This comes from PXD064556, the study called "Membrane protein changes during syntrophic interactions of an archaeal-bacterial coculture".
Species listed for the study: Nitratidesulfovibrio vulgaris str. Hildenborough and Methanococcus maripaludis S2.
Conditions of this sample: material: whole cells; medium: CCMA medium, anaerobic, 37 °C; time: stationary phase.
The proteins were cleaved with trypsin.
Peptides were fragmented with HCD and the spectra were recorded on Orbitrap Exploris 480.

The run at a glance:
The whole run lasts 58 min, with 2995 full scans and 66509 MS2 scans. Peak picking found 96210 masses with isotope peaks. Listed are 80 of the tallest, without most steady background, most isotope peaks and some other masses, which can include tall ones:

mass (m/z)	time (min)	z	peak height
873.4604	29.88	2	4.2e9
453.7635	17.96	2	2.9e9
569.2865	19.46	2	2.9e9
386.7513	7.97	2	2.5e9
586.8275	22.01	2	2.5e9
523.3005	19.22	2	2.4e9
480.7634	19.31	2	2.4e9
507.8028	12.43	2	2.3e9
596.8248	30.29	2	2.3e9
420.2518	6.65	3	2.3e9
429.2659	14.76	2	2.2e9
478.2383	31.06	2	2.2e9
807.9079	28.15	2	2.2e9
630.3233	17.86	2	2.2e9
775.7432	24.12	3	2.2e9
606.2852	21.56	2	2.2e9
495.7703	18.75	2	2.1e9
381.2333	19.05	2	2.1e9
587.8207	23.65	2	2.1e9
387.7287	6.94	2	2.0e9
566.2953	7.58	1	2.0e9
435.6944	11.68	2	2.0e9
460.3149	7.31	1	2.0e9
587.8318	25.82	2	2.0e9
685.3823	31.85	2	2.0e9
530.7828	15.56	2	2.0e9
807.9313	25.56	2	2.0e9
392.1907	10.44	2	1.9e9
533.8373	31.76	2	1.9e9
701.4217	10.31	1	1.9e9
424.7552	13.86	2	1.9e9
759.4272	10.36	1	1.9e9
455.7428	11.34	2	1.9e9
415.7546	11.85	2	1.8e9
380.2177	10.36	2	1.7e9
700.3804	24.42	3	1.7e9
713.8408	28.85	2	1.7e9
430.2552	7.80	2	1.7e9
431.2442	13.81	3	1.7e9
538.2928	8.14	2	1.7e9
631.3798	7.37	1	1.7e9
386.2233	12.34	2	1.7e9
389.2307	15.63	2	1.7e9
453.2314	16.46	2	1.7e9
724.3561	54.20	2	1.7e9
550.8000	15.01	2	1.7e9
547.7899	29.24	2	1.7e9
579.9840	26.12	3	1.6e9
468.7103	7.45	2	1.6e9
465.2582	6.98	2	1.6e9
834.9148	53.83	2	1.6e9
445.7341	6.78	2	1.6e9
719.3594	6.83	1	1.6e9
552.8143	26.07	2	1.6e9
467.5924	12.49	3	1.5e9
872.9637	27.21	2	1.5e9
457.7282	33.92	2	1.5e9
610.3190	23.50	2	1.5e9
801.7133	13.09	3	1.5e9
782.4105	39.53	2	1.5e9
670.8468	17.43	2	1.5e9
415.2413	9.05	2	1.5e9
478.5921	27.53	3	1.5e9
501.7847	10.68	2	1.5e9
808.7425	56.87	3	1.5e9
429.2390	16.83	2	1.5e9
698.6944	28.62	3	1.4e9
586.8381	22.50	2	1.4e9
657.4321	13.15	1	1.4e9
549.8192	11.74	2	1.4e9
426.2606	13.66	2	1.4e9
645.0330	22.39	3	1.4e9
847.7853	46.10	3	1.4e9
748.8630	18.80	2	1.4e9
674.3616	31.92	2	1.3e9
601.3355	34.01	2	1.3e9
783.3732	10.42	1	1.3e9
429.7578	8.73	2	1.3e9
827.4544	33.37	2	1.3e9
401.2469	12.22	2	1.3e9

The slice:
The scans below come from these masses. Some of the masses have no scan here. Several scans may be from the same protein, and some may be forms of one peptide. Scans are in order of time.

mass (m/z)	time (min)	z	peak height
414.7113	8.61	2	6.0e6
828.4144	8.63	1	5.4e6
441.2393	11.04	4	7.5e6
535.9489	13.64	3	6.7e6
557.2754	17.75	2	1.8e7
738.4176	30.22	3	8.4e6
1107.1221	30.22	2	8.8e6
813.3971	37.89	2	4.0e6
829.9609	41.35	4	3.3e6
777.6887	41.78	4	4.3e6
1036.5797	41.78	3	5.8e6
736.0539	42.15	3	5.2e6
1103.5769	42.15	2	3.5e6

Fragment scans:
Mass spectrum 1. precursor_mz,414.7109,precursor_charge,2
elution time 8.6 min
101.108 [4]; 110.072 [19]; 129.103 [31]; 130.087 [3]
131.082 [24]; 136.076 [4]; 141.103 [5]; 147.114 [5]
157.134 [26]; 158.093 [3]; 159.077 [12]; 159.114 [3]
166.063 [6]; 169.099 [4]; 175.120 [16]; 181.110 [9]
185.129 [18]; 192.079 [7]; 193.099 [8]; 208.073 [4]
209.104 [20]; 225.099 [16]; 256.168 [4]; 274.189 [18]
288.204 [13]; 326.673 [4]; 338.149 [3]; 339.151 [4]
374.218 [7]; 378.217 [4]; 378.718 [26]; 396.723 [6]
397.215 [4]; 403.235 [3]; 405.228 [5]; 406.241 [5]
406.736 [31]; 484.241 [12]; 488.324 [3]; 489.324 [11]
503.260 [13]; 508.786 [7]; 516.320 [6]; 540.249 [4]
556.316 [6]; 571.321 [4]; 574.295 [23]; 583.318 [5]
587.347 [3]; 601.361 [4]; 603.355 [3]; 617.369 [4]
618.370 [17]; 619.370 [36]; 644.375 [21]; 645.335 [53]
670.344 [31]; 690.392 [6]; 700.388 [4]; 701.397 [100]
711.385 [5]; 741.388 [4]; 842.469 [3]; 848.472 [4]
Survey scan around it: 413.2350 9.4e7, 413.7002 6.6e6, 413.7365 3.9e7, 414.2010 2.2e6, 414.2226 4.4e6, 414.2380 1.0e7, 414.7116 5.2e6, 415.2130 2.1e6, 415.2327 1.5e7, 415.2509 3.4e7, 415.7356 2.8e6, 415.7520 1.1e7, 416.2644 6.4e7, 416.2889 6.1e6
Peaks accounted for: 147.114 y1+, 397.215 y3+, 484.241 y4+, 583.318 y5+, 670.344 y6+, 741.388 y7+, 159.077 b2+, 129.103 y1-H2O+, 130.087 y1-NH3+, 326.673 y6-H2O++, 131.082 a2+, 101.108 imm K, 136.076 imm Y
Candidate: SASVSSYK (fairly confident)
Source protein: CBS domain-containing protein (MMP1359, Q6LXJ1, Methanococcus maripaludis)
Likely also present: KGGALEVR, charge 2, m/z 415.25; its peaks: 175.120 y1+, 274.189 y2+, 403.235 y3+, 516.320 y4+, 556.316 b6+, 644.375 y6+, 701.397 y7+

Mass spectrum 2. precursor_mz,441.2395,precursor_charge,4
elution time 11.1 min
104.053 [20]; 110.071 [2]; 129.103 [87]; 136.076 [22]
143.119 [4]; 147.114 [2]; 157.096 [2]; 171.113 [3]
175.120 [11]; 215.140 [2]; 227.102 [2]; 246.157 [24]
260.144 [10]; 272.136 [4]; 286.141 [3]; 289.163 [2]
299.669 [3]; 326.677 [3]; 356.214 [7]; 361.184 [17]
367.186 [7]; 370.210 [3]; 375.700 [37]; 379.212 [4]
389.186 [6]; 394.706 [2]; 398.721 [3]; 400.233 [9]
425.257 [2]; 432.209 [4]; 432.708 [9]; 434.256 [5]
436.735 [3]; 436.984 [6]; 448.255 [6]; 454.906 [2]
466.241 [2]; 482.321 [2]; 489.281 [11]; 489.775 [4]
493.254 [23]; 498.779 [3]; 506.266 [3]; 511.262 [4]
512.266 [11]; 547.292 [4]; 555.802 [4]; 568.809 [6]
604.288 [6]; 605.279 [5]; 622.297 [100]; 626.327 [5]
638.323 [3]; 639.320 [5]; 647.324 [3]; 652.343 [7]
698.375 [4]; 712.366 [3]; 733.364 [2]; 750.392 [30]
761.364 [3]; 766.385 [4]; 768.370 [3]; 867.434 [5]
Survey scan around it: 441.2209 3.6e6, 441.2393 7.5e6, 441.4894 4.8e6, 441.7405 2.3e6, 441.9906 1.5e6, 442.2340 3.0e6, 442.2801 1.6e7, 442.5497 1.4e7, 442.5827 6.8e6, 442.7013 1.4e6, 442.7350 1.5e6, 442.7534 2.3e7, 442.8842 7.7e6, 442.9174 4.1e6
Peaks accounted for: 175.120 y1+, 246.157 y2+, 361.184 y3+, 489.281 y4+, 652.343 y5+, 326.677 y5++, 766.385 y6+, 867.434 y7+, 512.266 y9++, 568.809 y10++, 454.906 y12+++, 272.136 b2+, 400.233 b3+, 626.327 b5+, 370.210 b6++, 398.721 b7++, 448.255 b8++, 498.779 b9++, 555.802 b10++, 506.266 b13+++, 489.775 b9-H2O++, 547.292 b10-NH3++, 436.735 prec-H2O++++, 436.984 prec-NH3++++, 136.076 imm Y
Candidate: RDKPELGVTNYKDAR (confident)
Source protein: CBS domain-containing protein (MMP1359, Q6LXJ1, Methanococcus maripaludis)

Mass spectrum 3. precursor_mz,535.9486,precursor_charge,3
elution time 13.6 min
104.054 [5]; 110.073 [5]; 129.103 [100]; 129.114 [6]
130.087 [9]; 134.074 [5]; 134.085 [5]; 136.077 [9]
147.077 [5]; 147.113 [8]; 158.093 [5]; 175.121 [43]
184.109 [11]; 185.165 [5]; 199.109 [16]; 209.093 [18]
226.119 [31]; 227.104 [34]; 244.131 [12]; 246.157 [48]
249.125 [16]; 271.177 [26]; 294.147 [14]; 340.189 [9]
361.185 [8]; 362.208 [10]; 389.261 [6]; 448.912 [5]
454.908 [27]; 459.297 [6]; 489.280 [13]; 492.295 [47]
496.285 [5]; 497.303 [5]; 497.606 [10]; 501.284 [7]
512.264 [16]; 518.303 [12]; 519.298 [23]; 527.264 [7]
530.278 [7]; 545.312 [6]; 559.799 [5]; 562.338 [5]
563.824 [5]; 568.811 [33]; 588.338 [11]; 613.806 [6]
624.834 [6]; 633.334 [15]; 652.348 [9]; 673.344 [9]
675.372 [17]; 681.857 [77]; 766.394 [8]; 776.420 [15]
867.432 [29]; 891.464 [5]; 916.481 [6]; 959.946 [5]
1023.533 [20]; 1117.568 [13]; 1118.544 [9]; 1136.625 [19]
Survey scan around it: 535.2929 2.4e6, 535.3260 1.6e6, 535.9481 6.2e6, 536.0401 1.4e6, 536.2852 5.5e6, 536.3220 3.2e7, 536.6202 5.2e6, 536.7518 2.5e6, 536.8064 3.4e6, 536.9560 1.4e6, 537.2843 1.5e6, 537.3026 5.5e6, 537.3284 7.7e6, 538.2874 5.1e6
Compared with scan 2, the neutral mass is about 156.10 Da lighter. Recurring here: that scan's y3+, y4+, y5+, y6+, y7+, y9++, y10++ and y12+++. Shifted by that mass: that scan's b3+ to 244.131 (b2+ here).
Peaks accounted for: 175.121 y1+, 246.157 y2+, 361.185 y3+, 489.280 y4+, 652.348 y5+, 766.394 y6+, 867.432 y7+, 1023.533 y9+, 512.264 y9++, 1136.625 y10+, 568.811 y10++, 633.334 y11++, 681.857 y12++, 454.908 y12+++, 497.606 y13+++, 244.131 b2+, 1117.568 b10+, 158.093 y1-NH3+, 559.799 y10-H2O++, 673.344 y12-NH3++, 226.119 b2-H2O+, 227.104 b2-NH3+, 530.278 prec-NH3+++, 340.189 internal PEL, 129.114 imm R, 136.077 imm Y
Candidate: DKPELGVTNYKDAR (confident)
Source protein: CBS domain-containing protein (MMP1359, Q6LXJ1, Methanococcus maripaludis)
Likely also present: KIATMQGTTSEVNVK, charge 3, m/z 536.29; its peaks: 147.113 y1+, 459.297 y4+, 545.312 b5+, 588.338 y5+, 675.372 y6+, 776.420 y7+

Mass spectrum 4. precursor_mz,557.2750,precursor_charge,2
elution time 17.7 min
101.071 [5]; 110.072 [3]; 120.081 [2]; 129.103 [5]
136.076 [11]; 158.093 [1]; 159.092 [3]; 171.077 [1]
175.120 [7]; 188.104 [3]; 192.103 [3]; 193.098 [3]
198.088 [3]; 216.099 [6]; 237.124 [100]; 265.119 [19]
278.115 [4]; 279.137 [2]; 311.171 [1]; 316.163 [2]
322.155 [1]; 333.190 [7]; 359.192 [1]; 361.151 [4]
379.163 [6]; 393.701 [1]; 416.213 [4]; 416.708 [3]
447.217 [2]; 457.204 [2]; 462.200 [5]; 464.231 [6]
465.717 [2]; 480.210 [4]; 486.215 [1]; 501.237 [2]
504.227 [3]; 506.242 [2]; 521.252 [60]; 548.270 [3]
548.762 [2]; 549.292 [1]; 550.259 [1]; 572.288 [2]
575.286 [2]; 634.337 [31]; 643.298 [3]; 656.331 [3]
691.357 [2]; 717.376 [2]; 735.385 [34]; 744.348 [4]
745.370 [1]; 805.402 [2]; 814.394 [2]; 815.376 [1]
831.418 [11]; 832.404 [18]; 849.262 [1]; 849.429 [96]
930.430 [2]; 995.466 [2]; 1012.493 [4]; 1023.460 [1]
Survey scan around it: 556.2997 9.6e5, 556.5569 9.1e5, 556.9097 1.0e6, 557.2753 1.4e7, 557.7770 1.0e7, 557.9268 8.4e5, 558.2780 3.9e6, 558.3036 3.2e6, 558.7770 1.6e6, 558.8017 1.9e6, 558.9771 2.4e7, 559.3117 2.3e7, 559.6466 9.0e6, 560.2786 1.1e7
Peaks accounted for: 175.120 y1+, 333.190 y3+, 464.231 y4+, 521.252 y5+, 634.337 y6+, 735.385 y7+, 849.429 y8+, 1012.493 y9+, 265.119 b2+, 379.163 b3+, 480.210 b4+, 158.093 y1-NH3+, 316.163 y3-NH3+, 504.227 y5-NH3+, 717.376 y7-H2O+, 359.192 y7-H2O++, 831.418 y8-H2O+, 832.404 y8-NH3+, 416.213 y8-H2O++, 416.708 y8-NH3++, 995.466 y9-NH3+, 361.151 b3-H2O+, 462.200 b4-H2O+, 575.286 b5-H2O+, 237.124 a2+, 548.270 prec-H2O++, 548.762 prec-NH3++, 188.104 internal NT-CO, 198.088 internal NT-H2O, 216.099 internal NT, 278.115 internal YN, 136.076 imm Y
Candidate: TYNTLGMGTR (tentative); else TYNTIGMGTR (tentative)
The sequence fits with Ile and with Leu.
Source protein: CBS domain-containing protein (MMP1359, Q6LXJ1, Methanococcus maripaludis)

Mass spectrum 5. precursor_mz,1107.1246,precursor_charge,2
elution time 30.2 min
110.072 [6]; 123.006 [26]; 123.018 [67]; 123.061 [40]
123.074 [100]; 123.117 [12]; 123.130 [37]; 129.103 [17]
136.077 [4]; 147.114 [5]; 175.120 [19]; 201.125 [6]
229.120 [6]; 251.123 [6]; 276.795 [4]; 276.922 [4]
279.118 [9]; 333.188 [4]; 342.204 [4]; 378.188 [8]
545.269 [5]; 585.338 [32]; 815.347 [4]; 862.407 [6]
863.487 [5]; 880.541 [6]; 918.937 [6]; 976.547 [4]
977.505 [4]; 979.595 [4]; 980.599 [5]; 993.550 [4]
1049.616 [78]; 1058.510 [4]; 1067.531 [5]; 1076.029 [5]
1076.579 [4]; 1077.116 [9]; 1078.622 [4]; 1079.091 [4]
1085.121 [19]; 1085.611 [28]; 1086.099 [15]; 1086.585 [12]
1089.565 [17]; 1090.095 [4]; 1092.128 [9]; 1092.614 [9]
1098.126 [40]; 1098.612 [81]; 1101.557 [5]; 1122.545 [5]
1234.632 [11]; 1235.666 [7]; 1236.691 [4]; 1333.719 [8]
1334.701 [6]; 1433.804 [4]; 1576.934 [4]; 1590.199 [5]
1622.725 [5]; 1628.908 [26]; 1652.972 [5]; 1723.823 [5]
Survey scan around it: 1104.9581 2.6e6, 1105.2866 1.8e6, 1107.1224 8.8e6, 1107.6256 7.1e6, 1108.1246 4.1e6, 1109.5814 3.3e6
Peaks accounted for: 175.120 y1+, 333.188 y3+, 977.505 y9+, 1234.632 y12+, 1333.719 y13+, 1628.908 y16+, 1049.616 y20++, 229.120 b2+, 342.204 b3+, 585.338 b5+, 880.541 b8+, 979.595 b9+, 976.547 b19++, 545.269 y5-NH3+, 1433.804 b14-H2O+, 201.125 a2+, 1098.126 prec-H2O++, 1098.612 prec-NH3++, 980.599 b9+ iso1
Candidate: DILSRPVVVGSLNTSITQASR (confident)
Source protein: CBS domain-containing protein (MMP1359, Q6LXJ1, Methanococcus maripaludis)

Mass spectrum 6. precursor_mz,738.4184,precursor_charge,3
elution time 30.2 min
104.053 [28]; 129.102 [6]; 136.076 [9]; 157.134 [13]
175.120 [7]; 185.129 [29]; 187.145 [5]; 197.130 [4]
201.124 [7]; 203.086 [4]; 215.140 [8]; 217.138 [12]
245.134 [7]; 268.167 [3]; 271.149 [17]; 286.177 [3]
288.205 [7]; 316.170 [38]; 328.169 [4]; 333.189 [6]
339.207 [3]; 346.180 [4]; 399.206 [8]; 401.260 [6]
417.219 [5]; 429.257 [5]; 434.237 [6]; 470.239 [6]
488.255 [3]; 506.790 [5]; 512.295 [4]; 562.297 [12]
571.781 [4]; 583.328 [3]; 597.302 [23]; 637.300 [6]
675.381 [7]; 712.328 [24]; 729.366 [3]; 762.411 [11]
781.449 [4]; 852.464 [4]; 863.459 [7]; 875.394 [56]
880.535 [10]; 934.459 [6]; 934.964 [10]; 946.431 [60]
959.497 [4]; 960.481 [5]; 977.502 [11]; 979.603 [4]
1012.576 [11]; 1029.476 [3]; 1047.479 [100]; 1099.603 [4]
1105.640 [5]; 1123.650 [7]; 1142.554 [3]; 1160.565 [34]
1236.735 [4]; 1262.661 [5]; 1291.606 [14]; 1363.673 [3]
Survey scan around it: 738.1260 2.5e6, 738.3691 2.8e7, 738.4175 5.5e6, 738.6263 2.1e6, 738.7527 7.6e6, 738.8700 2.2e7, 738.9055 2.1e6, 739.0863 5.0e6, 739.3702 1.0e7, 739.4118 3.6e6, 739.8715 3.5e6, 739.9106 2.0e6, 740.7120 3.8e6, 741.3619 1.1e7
Same neutral mass as scan 5, in a different charge state and at about the same time. Shared peaks include that scan's b8+, b9+, y1+, y3+ and y9+.
Peaks accounted for: 175.120 y1+, 333.189 y3+, 562.297 y5+, 675.381 y6+, 762.411 y7+, 863.459 y8+, 977.502 y9+, 880.535 b8+, 979.603 b9+, 1123.650 b11+, 1236.735 b12+, 959.497 y9-H2O+, 960.481 y9-NH3+, 1105.640 b11-H2O+, 201.124 a2+
Candidate: DILSRPVVVGSLNTSITQASR (confident)
Source protein: CBS domain-containing protein (MMP1359, Q6LXJ1, Methanococcus maripaludis)
Likely also present: LAMLTAYDYTSAR, charge 2, m/z 738.37; its peaks: 185.129 b2+, 316.170 b3+, 429.257 b4+, 434.237 y4+, 597.302 y5+, 712.328 y6+, 875.394 y7+, 946.431 y8+, 1047.479 y9+, 1160.565 y10+, 1291.606 y11+

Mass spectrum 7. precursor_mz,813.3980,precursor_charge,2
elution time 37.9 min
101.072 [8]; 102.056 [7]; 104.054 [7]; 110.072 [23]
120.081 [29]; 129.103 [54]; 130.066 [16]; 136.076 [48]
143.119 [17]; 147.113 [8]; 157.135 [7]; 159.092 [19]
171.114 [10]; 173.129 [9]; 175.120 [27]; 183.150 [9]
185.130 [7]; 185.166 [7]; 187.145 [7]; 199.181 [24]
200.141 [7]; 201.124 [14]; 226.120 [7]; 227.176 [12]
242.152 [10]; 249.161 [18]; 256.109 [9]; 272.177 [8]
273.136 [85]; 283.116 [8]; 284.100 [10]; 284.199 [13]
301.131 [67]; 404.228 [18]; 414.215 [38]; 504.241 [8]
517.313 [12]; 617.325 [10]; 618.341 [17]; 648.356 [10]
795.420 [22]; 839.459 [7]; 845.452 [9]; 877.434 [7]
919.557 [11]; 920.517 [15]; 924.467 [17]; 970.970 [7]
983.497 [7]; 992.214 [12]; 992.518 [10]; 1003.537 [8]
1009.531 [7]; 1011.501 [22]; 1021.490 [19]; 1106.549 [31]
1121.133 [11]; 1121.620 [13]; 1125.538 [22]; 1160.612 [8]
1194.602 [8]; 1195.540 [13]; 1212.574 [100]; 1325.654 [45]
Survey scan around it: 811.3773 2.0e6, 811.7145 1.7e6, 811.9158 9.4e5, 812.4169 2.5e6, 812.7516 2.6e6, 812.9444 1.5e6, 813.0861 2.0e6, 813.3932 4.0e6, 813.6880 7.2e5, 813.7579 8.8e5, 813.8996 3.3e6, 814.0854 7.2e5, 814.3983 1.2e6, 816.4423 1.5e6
Peaks accounted for: 175.120 y1+, 404.228 y3+, 517.313 y4+, 648.356 y5+, 795.420 y6+, 924.467 y7+, 1011.501 y8+, 1125.538 y9+, 1212.574 y10+, 1325.654 y11+, 301.131 b2+, 414.215 b3+, 1195.540 y10-NH3+, 283.116 b2-H2O+, 284.100 b2-NH3+, 273.136 a2+, 173.129 internal IS-CO, 201.124 internal IS, 101.072 imm Q, 102.056 imm E, 104.054 imm M, 120.081 imm F, 159.092 imm W
Candidate: NWISNSEFMLTQR (confident)
Source protein: CBS domain-containing protein (MMP1359, Q6LXJ1, Methanococcus maripaludis)

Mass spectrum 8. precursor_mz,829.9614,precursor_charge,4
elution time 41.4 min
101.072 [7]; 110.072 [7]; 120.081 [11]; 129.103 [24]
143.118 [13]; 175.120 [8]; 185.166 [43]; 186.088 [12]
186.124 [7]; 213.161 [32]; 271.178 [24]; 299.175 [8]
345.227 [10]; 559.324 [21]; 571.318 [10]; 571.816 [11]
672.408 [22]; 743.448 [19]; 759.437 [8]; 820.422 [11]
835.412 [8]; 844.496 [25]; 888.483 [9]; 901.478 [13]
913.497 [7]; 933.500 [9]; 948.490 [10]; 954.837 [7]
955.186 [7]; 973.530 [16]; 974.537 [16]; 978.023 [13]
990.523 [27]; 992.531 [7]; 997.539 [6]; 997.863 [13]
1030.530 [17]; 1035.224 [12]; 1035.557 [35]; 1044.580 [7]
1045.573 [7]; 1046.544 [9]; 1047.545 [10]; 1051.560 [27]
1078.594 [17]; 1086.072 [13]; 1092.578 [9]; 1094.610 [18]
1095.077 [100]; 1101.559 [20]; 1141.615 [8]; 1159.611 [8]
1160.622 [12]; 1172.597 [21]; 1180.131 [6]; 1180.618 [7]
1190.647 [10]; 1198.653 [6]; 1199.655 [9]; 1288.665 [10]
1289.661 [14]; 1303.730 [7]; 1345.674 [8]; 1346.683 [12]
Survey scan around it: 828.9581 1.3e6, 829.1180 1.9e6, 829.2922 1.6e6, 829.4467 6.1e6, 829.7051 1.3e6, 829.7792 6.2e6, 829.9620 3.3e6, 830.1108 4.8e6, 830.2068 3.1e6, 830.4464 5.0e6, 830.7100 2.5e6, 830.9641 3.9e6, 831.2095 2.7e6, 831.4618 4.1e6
Peaks accounted for: 820.422 y7+, 933.500 y8+, 1190.647 y11+, 1303.730 y12+, 973.530 y18++, 1078.594 y20++, 997.539 y27+++, 1035.224 y28+++, 213.161 b2+, 1047.545 b9+, 1160.622 b10+, 129.103 y1-H2O+, 1030.530 b9-NH3+, 571.816 b10-H2O++, 185.166 a2+, 110.072 imm H, 1035.557 y28+++ iso1
Candidate: VLIENNINHLPIVDENGKLSGIITSWDIAK isolated at M+1 (fairly confident)
Source protein: CBS domain-containing protein (MMP1359, Q6LXJ1, Methanococcus maripaludis)

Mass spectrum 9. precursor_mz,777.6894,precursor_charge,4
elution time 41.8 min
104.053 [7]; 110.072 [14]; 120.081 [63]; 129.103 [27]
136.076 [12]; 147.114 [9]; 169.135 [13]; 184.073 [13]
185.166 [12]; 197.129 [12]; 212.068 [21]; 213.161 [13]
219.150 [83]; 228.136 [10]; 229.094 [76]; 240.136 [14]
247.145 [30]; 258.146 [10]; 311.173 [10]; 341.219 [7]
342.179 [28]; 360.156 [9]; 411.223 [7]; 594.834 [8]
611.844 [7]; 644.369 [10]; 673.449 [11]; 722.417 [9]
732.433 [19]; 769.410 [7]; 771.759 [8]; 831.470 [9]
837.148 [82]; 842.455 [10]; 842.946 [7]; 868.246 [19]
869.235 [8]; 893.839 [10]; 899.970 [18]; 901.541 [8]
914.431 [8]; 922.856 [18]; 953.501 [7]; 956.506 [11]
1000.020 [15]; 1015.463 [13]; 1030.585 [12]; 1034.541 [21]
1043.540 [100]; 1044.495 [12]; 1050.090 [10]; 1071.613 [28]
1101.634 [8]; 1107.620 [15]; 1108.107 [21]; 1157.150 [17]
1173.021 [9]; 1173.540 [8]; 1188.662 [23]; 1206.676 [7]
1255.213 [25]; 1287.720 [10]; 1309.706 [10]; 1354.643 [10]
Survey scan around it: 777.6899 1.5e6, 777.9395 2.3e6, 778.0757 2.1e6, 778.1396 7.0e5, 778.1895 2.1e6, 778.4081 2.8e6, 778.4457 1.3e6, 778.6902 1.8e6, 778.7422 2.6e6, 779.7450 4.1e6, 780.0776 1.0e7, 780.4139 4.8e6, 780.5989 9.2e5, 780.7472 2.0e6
Peaks accounted for: 901.541 y8+, 1030.585 y9+, 1101.634 y10+, 1188.662 y11+, 594.834 y11++, 1287.720 y12+, 644.369 y12++, 722.417 y14++, 1050.090 y20++, 1107.620 y21++, 1157.150 y22++, 771.759 y22+++, 1206.676 y23++, 1255.213 y24++, 837.148 y24+++, 893.839 y26+++, 922.856 y27+++, 229.094 b2+, 342.179 b3+, 212.068 b2-NH3+, 240.136 internal ISG-H2O, 258.146 internal ISG, 411.223 internal PVVD
Candidate: NNISGLPVVDSNNKVLGVVSAEDISKLIGR (fairly confident)
Source protein: CBS domain-containing protein (MMP1359, Q6LXJ1, Methanococcus maripaludis)

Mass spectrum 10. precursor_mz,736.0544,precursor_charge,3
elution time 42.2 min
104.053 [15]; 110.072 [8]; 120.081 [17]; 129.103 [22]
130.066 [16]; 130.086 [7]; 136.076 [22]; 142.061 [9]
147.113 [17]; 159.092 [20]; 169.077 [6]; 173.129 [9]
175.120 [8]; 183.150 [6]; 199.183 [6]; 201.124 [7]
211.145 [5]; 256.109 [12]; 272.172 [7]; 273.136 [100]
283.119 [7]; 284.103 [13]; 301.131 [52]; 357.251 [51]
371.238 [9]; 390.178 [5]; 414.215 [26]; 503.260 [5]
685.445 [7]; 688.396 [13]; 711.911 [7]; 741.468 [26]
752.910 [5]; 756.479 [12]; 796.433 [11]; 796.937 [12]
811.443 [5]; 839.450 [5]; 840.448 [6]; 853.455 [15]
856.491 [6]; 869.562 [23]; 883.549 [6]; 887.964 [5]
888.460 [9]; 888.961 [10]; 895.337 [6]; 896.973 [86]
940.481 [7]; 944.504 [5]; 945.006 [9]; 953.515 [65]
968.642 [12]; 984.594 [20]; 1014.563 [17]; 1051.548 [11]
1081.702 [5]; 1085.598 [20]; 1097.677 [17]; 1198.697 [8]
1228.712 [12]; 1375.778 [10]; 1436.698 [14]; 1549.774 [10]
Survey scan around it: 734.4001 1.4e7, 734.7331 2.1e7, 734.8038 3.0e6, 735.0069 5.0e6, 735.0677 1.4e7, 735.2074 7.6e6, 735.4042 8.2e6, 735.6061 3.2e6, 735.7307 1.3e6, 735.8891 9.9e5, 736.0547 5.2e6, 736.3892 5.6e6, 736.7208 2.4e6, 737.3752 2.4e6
Compared with scan 7, this peptide measures about 580.36 Da heavier. Recurring here: scan 7's b2+ and b3+. Moved by the same mass: that scan's y3+ to 984.594 (y8+ here), y4+ to 1097.677 (y9+ here), y5+ to 1228.712 (y10+ here), y6+ to 1375.778 (y11+ here).
Peaks accounted for: 147.113 y1+, 357.251 y3+, 883.549 y7+, 984.594 y8+, 1097.677 y9+, 1228.712 y10+, 1375.778 y11+, 688.396 y11++, 752.910 y12++, 796.433 y13++, 853.455 y14++, 896.973 y15++, 953.515 y16++, 301.131 b2+, 414.215 b3+, 129.103 y1-H2O+, 130.086 y1-NH3+, 887.964 y15-H2O++, 888.460 y15-NH3++, 944.504 y16-H2O++, 945.006 y16-NH3++, 283.119 b2-H2O+, 284.103 b2-NH3+, 273.136 a2+, 173.129 internal IS-CO, 183.150 internal PL-CO, 201.124 internal IS, 211.145 internal PL, 104.053 imm M, 120.081 imm F, 159.092 imm W, 796.937 y13++ iso1, 888.961 y15-NH3++ iso1
Candidate: NWISNSEFMLTQRLEPLK (confident)
Source protein: CBS domain-containing protein (MMP1359, Q6LXJ1, Methanococcus maripaludis)

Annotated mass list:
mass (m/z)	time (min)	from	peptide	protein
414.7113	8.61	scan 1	SASVSSYK	CBS domain-containing protein (Q6LXJ1)
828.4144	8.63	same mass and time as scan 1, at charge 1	SASVSSYK	CBS domain-containing protein (Q6LXJ1)
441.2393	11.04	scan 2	RDKPELGVTNYKDAR	CBS domain-containing protein (Q6LXJ1)
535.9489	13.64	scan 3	DKPELGVTNYKDAR	CBS domain-containing protein (Q6LXJ1)
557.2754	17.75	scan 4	TYNTLGMGTR (I or L uncertain)	CBS domain-containing protein (Q6LXJ1)
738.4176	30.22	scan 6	DILSRPVVVGSLNTSITQASR	CBS domain-containing protein (Q6LXJ1)
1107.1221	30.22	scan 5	DILSRPVVVGSLNTSITQASR	CBS domain-containing protein (Q6LXJ1)
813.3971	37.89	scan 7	NWISNSEFMLTQR	CBS domain-containing protein (Q6LXJ1)
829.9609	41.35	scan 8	VLIENNINHLPIVDENGKLSGIITSWDIAK isolated at M+1	CBS domain-containing protein (Q6LXJ1)
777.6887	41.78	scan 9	NNISGLPVVDSNNKVLGVVSAEDISKLIGR	CBS domain-containing protein (Q6LXJ1)
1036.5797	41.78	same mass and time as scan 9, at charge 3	NNISGLPVVDSNNKVLGVVSAEDISKLIGR	CBS domain-containing protein (Q6LXJ1)
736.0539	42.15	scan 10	NWISNSEFMLTQRLEPLK	CBS domain-containing protein (Q6LXJ1)
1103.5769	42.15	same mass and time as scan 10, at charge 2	NWISNSEFMLTQRLEPLK	CBS domain-containing protein (Q6LXJ1)

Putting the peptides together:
- Scans 1, 2, 3, 4, 5, 6, 7, 8, 9 and 10: 9 peptides of CBS domain-containing protein (MMP1359, Q6LXJ1, Methanococcus maripaludis). These scans cover residues 207-216, 306-320, 341-348, 359-376, 392-442 and 478-507 of its 513 residues.